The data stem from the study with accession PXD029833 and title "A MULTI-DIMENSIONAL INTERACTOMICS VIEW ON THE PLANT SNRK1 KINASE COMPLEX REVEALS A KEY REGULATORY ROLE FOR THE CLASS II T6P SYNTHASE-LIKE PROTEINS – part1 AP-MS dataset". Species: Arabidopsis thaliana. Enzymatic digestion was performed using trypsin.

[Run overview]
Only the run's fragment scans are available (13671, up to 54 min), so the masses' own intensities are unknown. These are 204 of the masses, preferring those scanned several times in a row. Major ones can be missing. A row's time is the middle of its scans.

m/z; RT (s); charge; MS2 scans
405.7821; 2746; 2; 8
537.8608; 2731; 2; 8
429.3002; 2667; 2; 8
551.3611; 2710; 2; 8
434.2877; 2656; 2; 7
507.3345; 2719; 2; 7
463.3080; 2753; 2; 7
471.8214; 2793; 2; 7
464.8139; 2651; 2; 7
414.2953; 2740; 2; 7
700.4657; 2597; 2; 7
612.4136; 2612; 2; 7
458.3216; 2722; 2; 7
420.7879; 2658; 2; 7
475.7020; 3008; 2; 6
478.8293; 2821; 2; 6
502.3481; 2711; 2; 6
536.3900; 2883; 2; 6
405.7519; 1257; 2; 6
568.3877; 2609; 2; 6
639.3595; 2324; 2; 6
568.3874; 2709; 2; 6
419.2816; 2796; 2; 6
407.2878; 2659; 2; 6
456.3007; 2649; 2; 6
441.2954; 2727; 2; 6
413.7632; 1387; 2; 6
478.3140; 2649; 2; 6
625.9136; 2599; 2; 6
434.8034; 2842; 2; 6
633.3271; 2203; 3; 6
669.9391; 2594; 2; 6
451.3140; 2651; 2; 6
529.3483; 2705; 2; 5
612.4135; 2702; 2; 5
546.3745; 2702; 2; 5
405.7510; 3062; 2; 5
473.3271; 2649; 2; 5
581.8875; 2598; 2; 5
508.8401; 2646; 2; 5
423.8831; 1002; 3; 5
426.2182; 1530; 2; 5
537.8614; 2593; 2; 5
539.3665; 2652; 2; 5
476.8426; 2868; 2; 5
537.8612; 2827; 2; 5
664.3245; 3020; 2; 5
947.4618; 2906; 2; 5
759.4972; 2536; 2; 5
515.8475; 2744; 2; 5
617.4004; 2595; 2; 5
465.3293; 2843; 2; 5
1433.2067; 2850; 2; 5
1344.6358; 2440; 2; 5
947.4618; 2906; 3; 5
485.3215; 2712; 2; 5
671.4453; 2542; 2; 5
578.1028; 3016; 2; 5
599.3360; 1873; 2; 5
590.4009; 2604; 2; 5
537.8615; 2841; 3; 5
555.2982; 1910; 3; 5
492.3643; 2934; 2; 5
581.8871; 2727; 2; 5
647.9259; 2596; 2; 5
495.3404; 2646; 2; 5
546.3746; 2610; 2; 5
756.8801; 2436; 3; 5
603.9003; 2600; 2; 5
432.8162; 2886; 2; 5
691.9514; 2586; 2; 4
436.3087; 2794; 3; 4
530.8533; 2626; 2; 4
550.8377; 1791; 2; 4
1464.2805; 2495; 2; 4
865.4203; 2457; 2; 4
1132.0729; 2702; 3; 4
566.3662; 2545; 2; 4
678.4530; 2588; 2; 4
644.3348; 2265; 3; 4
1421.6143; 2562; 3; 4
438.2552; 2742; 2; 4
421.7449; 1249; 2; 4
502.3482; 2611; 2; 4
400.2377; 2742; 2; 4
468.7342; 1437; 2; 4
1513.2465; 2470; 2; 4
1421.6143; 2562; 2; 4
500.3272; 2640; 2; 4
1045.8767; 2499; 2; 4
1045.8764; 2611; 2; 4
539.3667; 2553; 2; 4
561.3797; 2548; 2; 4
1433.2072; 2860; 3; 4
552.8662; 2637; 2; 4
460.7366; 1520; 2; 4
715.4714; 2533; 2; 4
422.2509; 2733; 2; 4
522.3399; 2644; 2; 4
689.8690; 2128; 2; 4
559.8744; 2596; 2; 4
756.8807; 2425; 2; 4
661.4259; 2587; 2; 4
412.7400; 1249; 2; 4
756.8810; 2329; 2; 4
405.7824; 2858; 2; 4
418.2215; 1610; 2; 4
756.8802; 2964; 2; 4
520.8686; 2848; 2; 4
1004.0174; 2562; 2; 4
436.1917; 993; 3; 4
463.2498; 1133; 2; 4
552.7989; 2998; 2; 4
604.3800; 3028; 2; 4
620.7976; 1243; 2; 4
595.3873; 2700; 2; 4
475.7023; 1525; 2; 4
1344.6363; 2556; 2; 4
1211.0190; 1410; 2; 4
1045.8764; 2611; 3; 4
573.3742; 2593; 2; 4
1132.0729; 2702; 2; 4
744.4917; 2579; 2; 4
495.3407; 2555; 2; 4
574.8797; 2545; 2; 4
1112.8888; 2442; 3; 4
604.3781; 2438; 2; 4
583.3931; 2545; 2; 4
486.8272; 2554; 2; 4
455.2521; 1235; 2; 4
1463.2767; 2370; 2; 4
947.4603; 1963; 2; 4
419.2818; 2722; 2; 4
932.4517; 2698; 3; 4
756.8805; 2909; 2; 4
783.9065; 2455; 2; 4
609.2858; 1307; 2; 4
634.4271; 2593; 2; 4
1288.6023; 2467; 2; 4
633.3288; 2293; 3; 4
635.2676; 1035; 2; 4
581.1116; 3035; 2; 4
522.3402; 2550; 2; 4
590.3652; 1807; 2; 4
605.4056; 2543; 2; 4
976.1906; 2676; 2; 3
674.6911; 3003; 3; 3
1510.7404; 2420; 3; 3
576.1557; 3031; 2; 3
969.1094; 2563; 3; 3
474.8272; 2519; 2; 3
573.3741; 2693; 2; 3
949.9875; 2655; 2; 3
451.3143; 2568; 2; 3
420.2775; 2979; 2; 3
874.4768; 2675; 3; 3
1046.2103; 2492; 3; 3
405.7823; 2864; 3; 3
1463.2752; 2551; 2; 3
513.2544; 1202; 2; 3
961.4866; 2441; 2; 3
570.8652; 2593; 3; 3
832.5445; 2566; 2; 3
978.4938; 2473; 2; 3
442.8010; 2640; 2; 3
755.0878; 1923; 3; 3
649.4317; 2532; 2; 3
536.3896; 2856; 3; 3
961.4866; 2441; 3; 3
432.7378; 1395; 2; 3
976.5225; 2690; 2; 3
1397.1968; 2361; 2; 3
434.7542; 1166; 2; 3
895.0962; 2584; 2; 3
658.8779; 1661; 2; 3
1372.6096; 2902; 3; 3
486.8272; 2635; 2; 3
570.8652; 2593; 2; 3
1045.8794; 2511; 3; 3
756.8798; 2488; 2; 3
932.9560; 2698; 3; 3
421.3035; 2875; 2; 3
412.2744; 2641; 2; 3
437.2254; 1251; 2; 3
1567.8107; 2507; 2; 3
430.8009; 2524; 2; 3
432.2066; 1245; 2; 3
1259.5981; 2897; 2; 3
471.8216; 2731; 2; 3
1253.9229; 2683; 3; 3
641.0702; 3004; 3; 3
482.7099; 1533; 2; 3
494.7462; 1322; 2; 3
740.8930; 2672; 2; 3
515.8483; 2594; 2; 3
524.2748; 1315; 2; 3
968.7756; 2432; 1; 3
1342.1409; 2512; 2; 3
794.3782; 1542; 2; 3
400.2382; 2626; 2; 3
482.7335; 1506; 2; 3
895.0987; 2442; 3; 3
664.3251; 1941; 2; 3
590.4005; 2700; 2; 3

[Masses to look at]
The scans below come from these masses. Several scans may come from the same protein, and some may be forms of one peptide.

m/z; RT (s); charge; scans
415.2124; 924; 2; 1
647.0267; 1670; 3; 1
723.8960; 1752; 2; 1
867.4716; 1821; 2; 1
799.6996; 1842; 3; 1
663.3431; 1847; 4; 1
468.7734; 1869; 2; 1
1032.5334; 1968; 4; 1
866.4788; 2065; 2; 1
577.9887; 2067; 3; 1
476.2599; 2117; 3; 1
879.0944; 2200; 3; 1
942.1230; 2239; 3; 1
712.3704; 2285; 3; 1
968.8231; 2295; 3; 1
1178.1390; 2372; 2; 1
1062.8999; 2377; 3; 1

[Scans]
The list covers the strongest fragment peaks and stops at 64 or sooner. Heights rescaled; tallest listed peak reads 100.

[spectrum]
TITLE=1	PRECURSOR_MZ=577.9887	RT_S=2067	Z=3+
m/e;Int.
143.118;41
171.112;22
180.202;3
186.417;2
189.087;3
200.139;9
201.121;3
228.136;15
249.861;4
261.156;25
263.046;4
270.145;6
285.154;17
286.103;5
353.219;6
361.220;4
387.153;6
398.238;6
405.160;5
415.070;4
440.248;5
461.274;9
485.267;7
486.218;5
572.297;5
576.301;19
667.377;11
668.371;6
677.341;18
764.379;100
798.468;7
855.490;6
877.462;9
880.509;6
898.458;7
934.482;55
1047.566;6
Labelled peaks: 261.156 y2 | 461.274 y4 | 576.301 y5 | 677.341 y6 | 764.379 y7 | 877.462 y8 | 934.482 y9 | 1047.566 y10 | 171.112 b2 | 285.154 b3 | 398.238 b4 | 485.267 b5 | 572.297 b6 | 798.468 b8 | 855.490 b9 | 667.377 b7-H2O | 668.371 b7-NH3 | 143.118 a2 | 189.087 internal ST | 201.121 internal IS | 405.160 internal STDT
Candidate: AVNISSLLGISTDTVNK (prob. 0.99)
From: Chorismate synthase (CBE1, Q56YR0)

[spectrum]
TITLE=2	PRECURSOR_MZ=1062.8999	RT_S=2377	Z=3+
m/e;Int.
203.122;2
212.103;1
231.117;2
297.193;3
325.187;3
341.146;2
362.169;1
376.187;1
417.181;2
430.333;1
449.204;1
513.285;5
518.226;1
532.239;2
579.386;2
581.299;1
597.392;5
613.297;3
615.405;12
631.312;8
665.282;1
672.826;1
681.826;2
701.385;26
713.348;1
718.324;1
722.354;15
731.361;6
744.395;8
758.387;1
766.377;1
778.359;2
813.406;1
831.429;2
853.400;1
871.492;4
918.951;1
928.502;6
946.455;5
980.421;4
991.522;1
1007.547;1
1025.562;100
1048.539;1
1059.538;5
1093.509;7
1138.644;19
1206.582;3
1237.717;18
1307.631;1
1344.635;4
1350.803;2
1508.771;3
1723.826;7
Labelled peaks: 701.385 y7 | 871.492 y9 | 928.502 y10 | 1025.562 y11 | 513.285 y11++ | 1138.644 y12 | 1237.717 y13 | 1350.803 y14 | 231.117 b2 | 417.181 b4 | 518.226 b5 | 631.312 b6 | 744.395 b7 | 831.429 b8 | 946.455 b9 | 1059.538 b10 | 1723.826 b16 | 1007.547 y11-H2O | 613.297 b6-H2O | 1344.635 b13-H2O | 203.122 a2 | 212.103 internal PGG | 325.187 internal LPGG | 341.146 internal PGGE | 362.169 internal VFD | 376.187 internal FDL | 449.204 internal DSVF
Candidate: MVADTLLSDITDSVFDLIVLPGGLPGGETLK (prob. 0.99)
From: Protein DJ-1 homolog A (DJ1A, Q9FPF0)

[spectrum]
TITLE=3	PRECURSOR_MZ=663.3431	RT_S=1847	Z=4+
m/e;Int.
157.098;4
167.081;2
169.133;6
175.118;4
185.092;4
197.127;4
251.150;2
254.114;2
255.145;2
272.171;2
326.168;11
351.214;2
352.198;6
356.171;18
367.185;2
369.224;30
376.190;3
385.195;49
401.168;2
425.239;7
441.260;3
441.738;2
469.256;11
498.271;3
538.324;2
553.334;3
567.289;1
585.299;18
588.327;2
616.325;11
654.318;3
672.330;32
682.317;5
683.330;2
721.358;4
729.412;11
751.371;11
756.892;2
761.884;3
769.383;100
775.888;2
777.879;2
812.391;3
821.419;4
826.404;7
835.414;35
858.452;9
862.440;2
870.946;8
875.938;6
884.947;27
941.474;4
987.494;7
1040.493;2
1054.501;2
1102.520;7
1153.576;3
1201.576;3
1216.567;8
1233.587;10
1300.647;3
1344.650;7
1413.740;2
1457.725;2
Labelled peaks: 175.118 y1 | 272.171 y2 | 369.224 y3 | 498.271 y4 | 585.299 y5 | 672.330 y6 | 769.383 y7 | 385.195 y7++ | 441.738 y8++ | 356.171 b3 | 469.256 b4 | 616.325 b5 | 729.412 b6 | 858.452 b7 | 987.494 b8 | 1102.520 b9 | 1216.567 b10 | 1344.650 b11 | 721.358 b12++ | 835.414 b14++ | 884.947 b15++ | 255.145 y2-NH3 | 351.214 y3-H2O | 352.198 y3-NH3 | 567.289 y5-H2O | 654.318 y6-H2O | 751.371 y7-H2O | 376.190 y7-H2O++ | 761.884 b13-H2O++ | 826.404 b14-H2O++ | 875.938 b15-H2O++ | 441.260 a4 | 588.327 a5 | 157.098 internal PS-CO | 167.081 internal PS-H2O | 169.133 internal PV-CO | 185.092 internal PS | 197.127 internal PV | 251.150 internal HL | 326.168 internal PVE | 401.168 internal PSSE | 425.239 internal PVEV | 538.324 internal PVEVL
Candidate: FAHLFLEEDNKPVEVLPSSEPPR (prob. 0.99)
From: Chorismate synthase (CBE1, Q56YR0)

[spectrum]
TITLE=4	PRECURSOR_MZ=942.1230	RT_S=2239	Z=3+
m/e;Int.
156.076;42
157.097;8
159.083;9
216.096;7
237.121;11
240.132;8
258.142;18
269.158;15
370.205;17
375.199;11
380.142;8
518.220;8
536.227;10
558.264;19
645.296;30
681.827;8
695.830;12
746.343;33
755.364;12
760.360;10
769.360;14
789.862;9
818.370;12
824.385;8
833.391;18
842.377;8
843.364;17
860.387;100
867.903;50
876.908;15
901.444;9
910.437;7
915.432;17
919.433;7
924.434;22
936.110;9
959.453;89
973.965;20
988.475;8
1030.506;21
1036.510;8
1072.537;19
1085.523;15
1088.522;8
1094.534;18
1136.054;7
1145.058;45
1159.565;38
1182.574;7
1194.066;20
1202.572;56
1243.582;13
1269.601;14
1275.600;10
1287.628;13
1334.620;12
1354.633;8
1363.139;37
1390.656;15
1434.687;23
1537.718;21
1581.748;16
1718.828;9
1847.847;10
Labelled peaks: 156.076 y1 | 269.158 y2 | 370.205 y3 | 558.264 y5 | 645.296 y6 | 746.343 y7 | 860.387 y8 | 959.453 y9 | 1072.537 y10 | 1159.565 y11 | 1287.628 y12 | 1434.687 y13 | 1581.748 y14 | 1718.828 y15 | 1847.847 y16 | 924.434 y16++ | 973.965 y17++ | 1030.506 y18++ | 1094.534 y19++ | 1145.058 y20++ | 1202.572 y21++ | 1334.620 y23++ | 1363.139 y24++ | 157.097 b2 | 258.142 b3 | 536.227 b5 | 1243.582 b11 | 1390.656 b12 | 695.830 b12++ | 1537.718 b13 | 769.360 b13++ | 833.391 b14++ | 876.908 b15++ | 842.377 y8-H2O | 843.364 y8-NH3 | 1269.601 y12-H2O | 915.432 y16-H2O++ | 1085.523 y19-H2O++ | 1136.054 y20-H2O++ | 1194.066 y21-NH3++ | 1275.600 y22-NH3++ | 1354.633 y24-NH3++ | 240.132 b3-H2O | 518.220 b5-H2O | 1088.522 b10-H2O | 760.360 b13-H2O++ | 824.385 b14-H2O++ | 867.903 b15-H2O++ | 936.110 precursor-H2O+++ | 216.096 internal QS | 380.142 internal TYD
Candidate: VGTYDTQLVEHFFQSLVNTSGMTLH (prob. 0.99)
From: Imidazoleglycerol-phosphate dehydratase 1, chloroplastic (HISN5A, P34047) (or a close relative)

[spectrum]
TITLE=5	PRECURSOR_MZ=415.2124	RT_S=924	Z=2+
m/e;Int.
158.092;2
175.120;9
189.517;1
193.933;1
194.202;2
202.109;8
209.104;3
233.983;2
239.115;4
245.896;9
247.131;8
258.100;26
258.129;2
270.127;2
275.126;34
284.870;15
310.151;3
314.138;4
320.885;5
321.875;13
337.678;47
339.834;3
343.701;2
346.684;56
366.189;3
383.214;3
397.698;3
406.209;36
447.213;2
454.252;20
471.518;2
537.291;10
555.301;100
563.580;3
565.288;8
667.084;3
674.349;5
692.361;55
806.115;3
Labelled peaks: 175.120 y1 | 383.214 y3 | 454.252 y4 | 555.301 y5 | 692.361 y6 | 346.684 y6++ | 275.126 b2 | 447.213 b4 | 158.092 y1-NH3 | 366.189 y3-NH3 | 537.291 y5-H2O | 674.349 y6-H2O | 337.678 y6-H2O++ | 247.131 a2 | 406.209 precursor-H2O++ | 209.104 internal AH | 239.115 internal HT | 310.151 internal HTA
Candidate: HHTAHAR (prob. 0.99)
From: La-related protein 1A (LARP1A, Q940X9)

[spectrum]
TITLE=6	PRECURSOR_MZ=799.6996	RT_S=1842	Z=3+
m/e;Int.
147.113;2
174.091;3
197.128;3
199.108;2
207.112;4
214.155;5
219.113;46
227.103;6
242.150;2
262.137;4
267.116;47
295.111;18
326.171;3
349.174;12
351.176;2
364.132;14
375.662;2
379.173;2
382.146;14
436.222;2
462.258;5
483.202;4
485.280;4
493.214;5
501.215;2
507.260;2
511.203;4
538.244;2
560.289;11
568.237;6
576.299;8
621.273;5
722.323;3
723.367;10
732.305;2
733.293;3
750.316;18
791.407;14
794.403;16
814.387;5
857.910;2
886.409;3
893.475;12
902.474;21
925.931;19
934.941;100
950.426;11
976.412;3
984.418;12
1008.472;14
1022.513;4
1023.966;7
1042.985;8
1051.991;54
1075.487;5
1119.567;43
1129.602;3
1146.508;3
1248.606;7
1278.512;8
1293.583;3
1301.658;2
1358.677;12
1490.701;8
Labelled peaks: 147.113 y1 | 262.137 y2 | 349.174 y3 | 462.258 y4 | 576.299 y5 | 723.367 y6 | 794.403 y7 | 893.475 y8 | 1022.513 y9 | 1119.567 y10 | 560.289 y10++ | 1248.606 y11 | 1490.701 y13 | 814.387 y14++ | 857.910 y15++ | 886.409 y16++ | 934.941 y17++ | 1008.472 y18++ | 1051.991 y19++ | 295.111 b2 | 382.146 b3 | 1278.512 b11 | 1358.677 y12-H2O | 925.931 y17-H2O++ | 1042.985 y19-H2O++ | 364.132 b3-H2O | 511.203 b4-H2O | 267.116 a2 | 199.108 internal EP-CO | 219.113 internal AF | 227.103 internal EP | 326.171 internal PEV | 379.173 internal PGSH | 493.214 internal PGSHN | 621.273 internal PGSHNQ
Candidate: YMSFPGSHNQEPEVAFNISDK (prob. 0.99)
From: Chorismate synthase (CBE1, Q56YR0)
Apparently also in the isolation window: QIGGDGGLPANLAGMTK (2+), giving 242.150 b2 | 436.222 y4 | 507.260 y5 | 902.474 y9 | 1129.602 y12 | 1301.658 y14

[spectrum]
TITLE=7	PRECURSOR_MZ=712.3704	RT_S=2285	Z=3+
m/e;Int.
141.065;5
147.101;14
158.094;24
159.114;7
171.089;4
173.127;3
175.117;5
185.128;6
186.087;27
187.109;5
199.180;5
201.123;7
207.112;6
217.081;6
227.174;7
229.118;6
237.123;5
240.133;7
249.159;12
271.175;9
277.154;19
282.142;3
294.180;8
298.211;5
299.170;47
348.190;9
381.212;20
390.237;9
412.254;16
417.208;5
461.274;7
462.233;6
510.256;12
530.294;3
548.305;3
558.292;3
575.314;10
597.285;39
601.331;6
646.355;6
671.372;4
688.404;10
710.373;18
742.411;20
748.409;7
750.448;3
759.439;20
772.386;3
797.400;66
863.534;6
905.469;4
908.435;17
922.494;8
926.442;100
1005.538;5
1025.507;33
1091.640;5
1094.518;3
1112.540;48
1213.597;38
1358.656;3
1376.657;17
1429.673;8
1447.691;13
Labelled peaks: 294.180 y2 | 381.212 y3 | 510.256 y4 | 597.285 y5 | 710.373 y6 | 797.400 y7 | 926.442 y8 | 1025.507 y9 | 1112.540 y10 | 1213.597 y11 | 1376.657 y12 | 1447.691 y13 | 186.087 b2 | 299.170 b3 | 412.254 b4 | 575.314 b5 | 688.404 b6 | 759.439 b7 | 922.494 b8 | 277.154 y2-NH3 | 908.435 y8-H2O | 1094.518 y10-H2O | 1358.656 y12-H2O | 1429.673 y13-H2O | 772.386 y14-NH3++ | 282.142 b3-NH3 | 558.292 b5-NH3 | 671.372 b6-NH3 | 742.411 b7-NH3 | 905.469 b8-NH3 | 1005.538 b9-H2O | 158.094 a2 | 271.175 a3 | 159.114 internal SV-CO | 173.127 internal SL-CO | 185.128 internal AL | 187.109 internal SV | 199.180 internal LL-CO | 201.123 internal SL | 217.081 internal ES | 227.174 internal LL | 229.118 internal VE | 298.211 internal ALL | 348.190 internal YLA | 390.237 internal LLY | 461.274 internal ALLY
Candidate: NALLYLAYTSVESLSESFK (prob. 0.99)
From: hypothetical protein (AXX17_At4g22380, A0A178UW25)

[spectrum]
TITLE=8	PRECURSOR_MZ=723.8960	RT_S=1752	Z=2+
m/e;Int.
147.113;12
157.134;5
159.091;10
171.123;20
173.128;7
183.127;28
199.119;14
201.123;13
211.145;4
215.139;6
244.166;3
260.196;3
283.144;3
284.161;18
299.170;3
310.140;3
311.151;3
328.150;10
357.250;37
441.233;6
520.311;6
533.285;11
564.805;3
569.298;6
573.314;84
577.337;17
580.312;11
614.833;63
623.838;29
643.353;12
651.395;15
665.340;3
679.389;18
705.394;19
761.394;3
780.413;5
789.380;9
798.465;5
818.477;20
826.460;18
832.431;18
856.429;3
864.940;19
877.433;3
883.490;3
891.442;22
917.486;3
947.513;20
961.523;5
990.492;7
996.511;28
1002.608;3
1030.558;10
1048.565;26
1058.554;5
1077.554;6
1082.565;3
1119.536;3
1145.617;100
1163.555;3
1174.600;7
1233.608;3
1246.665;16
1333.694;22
Labelled peaks: 147.113 y1 | 260.196 y2 | 357.250 y3 | 520.311 y4 | 577.337 y5 | 705.394 y6 | 818.477 y7 | 947.513 y8 | 1048.565 y9 | 1145.617 y10 | 573.314 y10++ | 1246.665 y11 | 623.838 y11++ | 1333.694 y12 | 201.123 b2 | 1030.558 y9-H2O | 564.805 y10-NH3++ | 614.833 y11-H2O++ | 284.161 b3-H2O | 173.128 a2 | 211.145 internal PI | 299.170 internal IQG | 310.140 internal PTE-H2O | 328.150 internal PTE | 441.233 internal PTEI
Candidate: ISTPTEIQGYPIK (prob. 0.99)
From: Chorismate synthase (CBE1, Q56YR0)

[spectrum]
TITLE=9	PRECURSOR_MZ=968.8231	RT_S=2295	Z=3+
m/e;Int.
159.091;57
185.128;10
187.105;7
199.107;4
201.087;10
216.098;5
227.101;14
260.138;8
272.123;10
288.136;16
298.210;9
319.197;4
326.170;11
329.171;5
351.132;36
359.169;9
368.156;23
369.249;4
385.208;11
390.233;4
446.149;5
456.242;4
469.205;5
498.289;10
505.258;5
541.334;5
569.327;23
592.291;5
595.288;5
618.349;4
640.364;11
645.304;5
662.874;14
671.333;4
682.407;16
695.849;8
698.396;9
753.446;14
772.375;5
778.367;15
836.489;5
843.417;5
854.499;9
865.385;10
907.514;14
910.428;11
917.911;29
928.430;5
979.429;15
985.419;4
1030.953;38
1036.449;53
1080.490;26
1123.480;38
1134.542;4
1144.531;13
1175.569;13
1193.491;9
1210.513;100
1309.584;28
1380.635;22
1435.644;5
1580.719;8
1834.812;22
Labelled peaks: 319.197 y3 | 390.233 y4 | 505.258 y5 | 592.291 y6 | 865.385 y9 | 979.429 y10 | 1036.449 y11 | 1123.480 y12 | 1210.513 y13 | 1309.584 y14 | 1380.635 y15 | 185.128 b2 | 298.210 b3 | 369.249 b4 | 498.289 b5 | 569.327 b6 | 682.407 b7 | 753.446 b8 | 854.499 b9 | 187.105 y4-NH3++ | 288.136 y6-NH3++ | 1193.491 y13-NH3 | 836.489 b9-H2O | 907.514 b10-H2O | 541.334 a6 | 201.087 internal AE | 216.098 internal SQ | 272.123 internal AEA | 385.208 internal ALAE
Candidate: LALAEALATALSQAAEAVSSGNSDASDATAK (prob. 0.99)
From: Putative RNA polymerase II subunit B1 CTD phosphatase RPAP2 homolog (At5g26760, F4K1B1)

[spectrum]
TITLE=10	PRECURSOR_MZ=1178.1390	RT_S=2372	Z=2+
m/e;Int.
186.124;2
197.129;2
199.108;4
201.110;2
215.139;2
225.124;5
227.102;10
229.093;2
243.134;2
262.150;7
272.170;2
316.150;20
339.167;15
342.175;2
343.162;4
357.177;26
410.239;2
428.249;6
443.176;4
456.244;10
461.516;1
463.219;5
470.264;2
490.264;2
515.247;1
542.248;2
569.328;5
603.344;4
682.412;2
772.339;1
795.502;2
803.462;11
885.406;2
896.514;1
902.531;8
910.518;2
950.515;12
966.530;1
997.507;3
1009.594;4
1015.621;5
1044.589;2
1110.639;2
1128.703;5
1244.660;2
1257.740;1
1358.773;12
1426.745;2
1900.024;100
Labelled peaks: 262.150 y2 | 490.264 y4 | 603.344 y5 | 803.462 y7 | 902.531 y8 | 1015.621 y9 | 1128.703 y10 | 1257.740 y11 | 1358.773 y12 | 1900.024 y17 | 950.515 y17++ | 243.134 b2 | 357.177 b3 | 456.244 b4 | 225.124 b2-H2O | 339.167 b3-H2O | 215.139 a2 | 428.249 a4 | 197.129 internal VP | 199.108 internal PE-CO | 227.102 internal PE | 316.150 internal TDV | 443.176 internal PETD | 542.248 internal PETDV
Candidate: ELNVPETDVTELLVSLILDSR (prob. 0.99)
From: COP9 signalosome complex subunit 2 (CSN2, Q8W207)

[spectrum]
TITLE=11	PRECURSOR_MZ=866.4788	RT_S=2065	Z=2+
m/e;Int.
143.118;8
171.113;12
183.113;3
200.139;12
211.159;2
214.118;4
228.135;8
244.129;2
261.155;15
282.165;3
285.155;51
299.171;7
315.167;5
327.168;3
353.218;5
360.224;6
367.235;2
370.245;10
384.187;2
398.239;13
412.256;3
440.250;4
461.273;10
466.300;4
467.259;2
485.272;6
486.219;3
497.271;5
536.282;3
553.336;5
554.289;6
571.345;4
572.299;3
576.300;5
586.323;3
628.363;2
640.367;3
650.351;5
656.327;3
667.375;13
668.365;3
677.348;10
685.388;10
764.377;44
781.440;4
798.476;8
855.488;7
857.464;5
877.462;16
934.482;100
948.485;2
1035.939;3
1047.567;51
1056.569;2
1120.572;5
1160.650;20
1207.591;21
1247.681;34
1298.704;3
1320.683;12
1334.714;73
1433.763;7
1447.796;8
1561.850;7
Same neutral mass as scan 1, at another charge and at about the same time. Recurring here: scan 1's y2, y4, y5, y6, y7, y8, y9 and y10.
Labelled peaks: 261.155 y2 | 360.224 y3 | 461.273 y4 | 576.300 y5 | 677.348 y6 | 764.377 y7 | 877.462 y8 | 934.482 y9 | 1047.567 y10 | 1160.650 y11 | 1247.681 y12 | 1334.714 y13 | 1447.796 y14 | 1561.850 y15 | 171.113 b2 | 285.155 b3 | 398.239 b4 | 485.272 b5 | 572.299 b6 | 685.388 b7 | 798.476 b8 | 855.488 b9 | 244.129 y2-NH3 | 467.259 b5-H2O | 554.289 b6-H2O | 667.375 b7-H2O | 668.365 b7-NH3 | 143.118 a2 | 370.245 a4 | 857.464 precursor-H2O++ | 200.139 internal NI-CO | 214.118 internal VN | 228.135 internal NI | 315.167 internal NIS
Candidate: AVNISSLLGISTDTVNK (prob. 0.99)
From: Chorismate synthase (CBE1, Q56YR0)

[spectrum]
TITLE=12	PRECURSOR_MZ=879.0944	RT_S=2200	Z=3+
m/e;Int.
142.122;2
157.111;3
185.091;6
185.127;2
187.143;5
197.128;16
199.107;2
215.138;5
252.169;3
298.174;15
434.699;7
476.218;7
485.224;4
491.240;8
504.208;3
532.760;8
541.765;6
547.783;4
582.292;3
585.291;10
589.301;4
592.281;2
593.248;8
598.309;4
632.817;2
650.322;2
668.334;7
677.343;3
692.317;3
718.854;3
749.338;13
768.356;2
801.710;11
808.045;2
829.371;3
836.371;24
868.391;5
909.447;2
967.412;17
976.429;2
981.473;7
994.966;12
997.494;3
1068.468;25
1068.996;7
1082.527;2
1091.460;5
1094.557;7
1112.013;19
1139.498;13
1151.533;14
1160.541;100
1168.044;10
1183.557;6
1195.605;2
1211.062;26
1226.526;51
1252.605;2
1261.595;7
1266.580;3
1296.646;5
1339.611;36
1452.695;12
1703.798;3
Labelled peaks: 585.291 y5 | 829.371 y7 | 976.429 y8 | 1226.526 y10 | 1339.611 y11 | 1452.695 y12 | 1261.595 y22++ | 1183.557 b11 | 1296.646 b12
Candidate: LPNLPGEFDEALLLDFEDPSPER with a sodium ion in place of a proton (+21.982 Da); the site is not settled (prob. 0.40); other (prob. 0.60)
From: Chorismate synthase (CBE1, Q56YR0), if the peptide is right

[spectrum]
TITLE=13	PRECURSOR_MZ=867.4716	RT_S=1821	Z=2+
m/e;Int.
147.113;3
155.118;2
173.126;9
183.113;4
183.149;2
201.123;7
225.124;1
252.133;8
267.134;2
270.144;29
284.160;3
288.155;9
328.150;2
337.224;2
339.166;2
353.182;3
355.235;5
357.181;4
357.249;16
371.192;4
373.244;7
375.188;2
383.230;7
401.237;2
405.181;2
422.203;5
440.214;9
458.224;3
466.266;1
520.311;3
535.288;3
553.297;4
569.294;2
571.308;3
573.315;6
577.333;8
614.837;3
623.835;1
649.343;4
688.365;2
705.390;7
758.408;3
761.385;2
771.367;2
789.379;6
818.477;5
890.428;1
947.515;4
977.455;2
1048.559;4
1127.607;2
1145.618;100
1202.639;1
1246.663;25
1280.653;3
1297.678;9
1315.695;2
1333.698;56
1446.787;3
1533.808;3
Against scan 8, the neutral mass is about 287.15 Da heavier. The peaks in common include that scan's y7, y8, y9, y10, y10++, y11, y11++ and y12.
Labelled peaks: 147.113 y1 | 357.249 y3 | 520.311 y4 | 577.333 y5 | 705.390 y6 | 818.477 y7 | 947.515 y8 | 1048.559 y9 | 1145.618 y10 | 573.315 y10++ | 1246.663 y11 | 623.835 y11++ | 1333.698 y12 | 1446.787 y13 | 1533.808 y14 | 201.123 b2 | 288.155 b3 | 401.237 b4 | 688.365 y6-NH3 | 1127.607 y10-H2O | 614.837 y11-H2O++ | 1315.695 y12-H2O | 758.408 y14-H2O++ | 183.113 b2-H2O | 270.144 b3-H2O | 383.230 b4-H2O | 571.308 b6-H2O | 173.126 a2 | 373.244 a4 | 328.150 internal PTE | 353.182 internal EIQ-H2O | 371.192 internal EIQ | 375.188 internal SSIS | 569.294 internal PTEIQ
Candidate: LSSISTPTEIQGYPIK (prob. 0.99)
From: Chorismate synthase (CBE1, Q56YR0)

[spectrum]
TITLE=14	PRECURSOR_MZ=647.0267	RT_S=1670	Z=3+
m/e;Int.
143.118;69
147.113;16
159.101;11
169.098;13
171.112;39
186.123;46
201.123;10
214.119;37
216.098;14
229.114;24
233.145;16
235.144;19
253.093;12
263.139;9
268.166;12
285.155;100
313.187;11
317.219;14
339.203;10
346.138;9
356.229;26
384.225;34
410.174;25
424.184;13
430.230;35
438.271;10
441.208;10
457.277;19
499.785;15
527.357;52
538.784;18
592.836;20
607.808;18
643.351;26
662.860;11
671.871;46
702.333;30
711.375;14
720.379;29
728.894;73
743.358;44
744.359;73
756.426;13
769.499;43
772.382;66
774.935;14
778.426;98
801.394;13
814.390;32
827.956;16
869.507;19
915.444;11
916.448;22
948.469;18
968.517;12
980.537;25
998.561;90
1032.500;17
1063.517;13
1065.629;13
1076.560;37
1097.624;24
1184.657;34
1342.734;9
Labelled peaks: 147.113 y1 | 317.219 y3 | 527.357 y5 | 769.499 y8 | 998.561 y10 | 499.785 y10++ | 1097.624 y11 | 1184.657 y12 | 592.836 y12++ | 643.351 y13++ | 1342.734 y14 | 671.871 y14++ | 728.894 y15++ | 778.426 y16++ | 827.956 y17++ | 171.112 b2 | 285.155 b3 | 384.225 b4 | 662.860 y14-H2O++ | 720.379 y15-NH3++ | 143.118 a2 | 356.229 a4 | 186.123 internal GK | 214.119 internal NV | 268.166 internal PLG | 313.187 internal NVV
Candidate: GINVVNGTSVNN[+0.9840]GGKPLGIK (prob. 0.90); GINVVNGTSVN[+0.9840]NGGKPLGIK (prob. 0.10)
From: Chorismate synthase (CBE1, Q56YR0)

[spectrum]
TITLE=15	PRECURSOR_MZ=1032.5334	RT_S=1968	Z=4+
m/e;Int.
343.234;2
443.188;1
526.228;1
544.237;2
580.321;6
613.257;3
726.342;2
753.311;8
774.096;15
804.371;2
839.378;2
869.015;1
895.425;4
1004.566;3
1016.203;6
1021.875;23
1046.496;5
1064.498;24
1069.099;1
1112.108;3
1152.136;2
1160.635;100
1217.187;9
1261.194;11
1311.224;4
Labelled peaks: 580.321 y11++ | 1004.566 y19++ | 1112.108 y21++ | 1160.635 y22++ | 774.096 y22+++ | 1217.187 y23++ | 1311.224 y25++ | 1021.875 y30+++ | 753.311 b7 | 1064.498 b10 | 804.371 b16++ | 1152.136 y22-NH3++ | 1046.496 b10-H2O | 839.378 b17-NH3++ | 895.425 b18-H2O++ | 443.188 internal PGSSN | 544.237 internal PGSSNT
Candidate: SDEVNHAPTIPGSSNTSLPSQSNAPR[+14.0157]PLVPPGFASTILEK (prob. 0.35); other (prob. 0.65)
From: Chorismate synthase (CBE1, Q56YR0), if the peptide is right

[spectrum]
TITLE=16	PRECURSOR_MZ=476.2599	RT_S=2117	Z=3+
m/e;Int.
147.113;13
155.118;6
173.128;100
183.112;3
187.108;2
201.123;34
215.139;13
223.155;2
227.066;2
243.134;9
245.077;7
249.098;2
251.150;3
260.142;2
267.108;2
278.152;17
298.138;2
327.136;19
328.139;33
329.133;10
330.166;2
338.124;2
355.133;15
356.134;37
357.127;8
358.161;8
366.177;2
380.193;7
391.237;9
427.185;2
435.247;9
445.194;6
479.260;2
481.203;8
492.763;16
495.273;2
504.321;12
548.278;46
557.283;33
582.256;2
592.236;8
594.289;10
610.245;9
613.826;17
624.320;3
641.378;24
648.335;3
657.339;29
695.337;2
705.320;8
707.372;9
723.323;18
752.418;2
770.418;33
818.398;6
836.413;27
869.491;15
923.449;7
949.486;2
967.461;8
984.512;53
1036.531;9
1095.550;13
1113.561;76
Labelled peaks: 147.113 y1 | 278.152 y2 | 391.237 y3 | 504.321 y4 | 641.378 y5 | 770.418 y6 | 869.491 y7 | 435.247 y7++ | 984.512 y8 | 492.763 y8++ | 1113.561 y9 | 557.283 y9++ | 613.826 y10++ | 201.123 b2 | 657.339 b6 | 923.449 b8 | 1036.531 b9 | 260.142 y2-H2O | 752.418 y6-H2O | 1095.550 y9-H2O | 548.278 y9-H2O++ | 648.335 y11-H2O++ | 183.112 b2-H2O | 173.128 a2 | 215.139 internal IE-CO | 223.155 internal HL-CO | 227.066 internal ED-H2O | 243.134 internal IE | 245.077 internal ED | 249.098 internal EH-H2O | 251.150 internal HL | 267.108 internal EH | 330.166 internal SIE | 358.161 internal IED | 366.177 internal VEH | 380.193 internal EHL | 445.194 internal SIED | 479.260 internal VEHL | 481.203 internal DVEH | 495.273 internal HLLM
Candidate: LSIEDVEHLLMK (prob. 0.99)
From: hypothetical protein (AXX17_At4g22380, A0A178UW25) (or a close relative)

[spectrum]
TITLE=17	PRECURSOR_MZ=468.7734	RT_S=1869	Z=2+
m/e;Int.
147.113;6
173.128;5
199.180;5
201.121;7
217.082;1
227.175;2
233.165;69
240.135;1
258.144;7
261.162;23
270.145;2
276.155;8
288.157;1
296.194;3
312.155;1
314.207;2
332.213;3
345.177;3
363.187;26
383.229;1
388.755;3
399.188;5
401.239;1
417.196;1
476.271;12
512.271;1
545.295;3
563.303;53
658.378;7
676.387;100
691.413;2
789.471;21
Labelled peaks: 147.113 y1 | 276.155 y2 | 363.187 y3 | 476.271 y4 | 563.303 y5 | 676.387 y6 | 789.471 y7 | 261.162 b2 | 258.144 y2-H2O | 345.177 y3-H2O | 545.295 y5-H2O | 658.378 y6-H2O | 233.165 a2 | 173.128 internal IS-CO | 199.180 internal LI-CO | 201.121 internal IS | 217.082 internal SE | 227.175 internal LI | 270.145 internal SLS-H2O | 288.157 internal SLS | 296.194 internal LIS-H2O | 314.207 internal LIS | 401.239 internal ISLS | 417.196 internal SLSE
Candidate: FLISLSEK (prob. 0.99)
From: Chorismate synthase (CBE1, Q56YR0)

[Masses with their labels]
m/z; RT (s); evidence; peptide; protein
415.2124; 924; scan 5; HHTAHAR; LARP1A
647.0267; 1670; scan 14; GINVVNGTSVNN[+0.9840]GGKPLGIK (site uncertain); CBE1
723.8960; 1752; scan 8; ISTPTEIQGYPIK; CBE1
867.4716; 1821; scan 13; LSSISTPTEIQGYPIK; CBE1
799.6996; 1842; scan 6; YMSFPGSHNQEPEVAFNISDK; CBE1
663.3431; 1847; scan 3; FAHLFLEEDNKPVEVLPSSEPPR; CBE1
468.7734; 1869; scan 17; FLISLSEK; CBE1
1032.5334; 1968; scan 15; SDEVNHAPTIPGSSNTSLPSQSNAPR[+14.0157]PLVPPGFASTILEK (only a guess); CBE1, if the peptide is right
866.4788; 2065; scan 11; AVNISSLLGISTDTVNK; CBE1
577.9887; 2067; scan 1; AVNISSLLGISTDTVNK; CBE1
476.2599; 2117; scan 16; LSIEDVEHLLMK; hypothetical protein (A0A178UW25) (or a close relative)
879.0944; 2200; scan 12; LPNLPGEFDEALLLDFEDPSPER, carrying a sodium ion in place of a proton (+21.982 Da) at an undetermined site (only a guess); CBE1, if the peptide is right
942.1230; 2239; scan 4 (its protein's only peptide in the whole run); VGTYDTQLVEHFFQSLVNTSGMTLH; HISN5A (or a close relative) (rests on one peptide)
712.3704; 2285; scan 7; NALLYLAYTSVESLSESFK; hypothetical protein (A0A178UW25)
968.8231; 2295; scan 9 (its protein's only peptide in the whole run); LALAEALATALSQAAEAVSSGNSDASDATAK; At5g26760 (rests on one peptide)
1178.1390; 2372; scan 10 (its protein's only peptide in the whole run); ELNVPETDVTELLVSLILDSR; CSN2 (rests on one peptide)
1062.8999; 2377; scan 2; MVADTLLSDITDSVFDLIVLPGGLPGGETLK; DJ1A

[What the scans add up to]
- Scans 1, 3, 6, 8, 11, 13, 14 and 17: 7 peptides of Chorismate synthase (CBE1, Q56YR0). These scans cover residues 34-41, 338-357, 381-397, 404-419, 483-505 and 745-765 of its 991 residues. Scans 12 and 15 may belong here too.
- Scans 7 and 16: 2 peptides of hypothetical protein (AXX17_At4g22380, A0A178UW25). These scans cover residues 180-198 and 311-322 of its 386 residues. 1 of the peptides could also come from a close relative.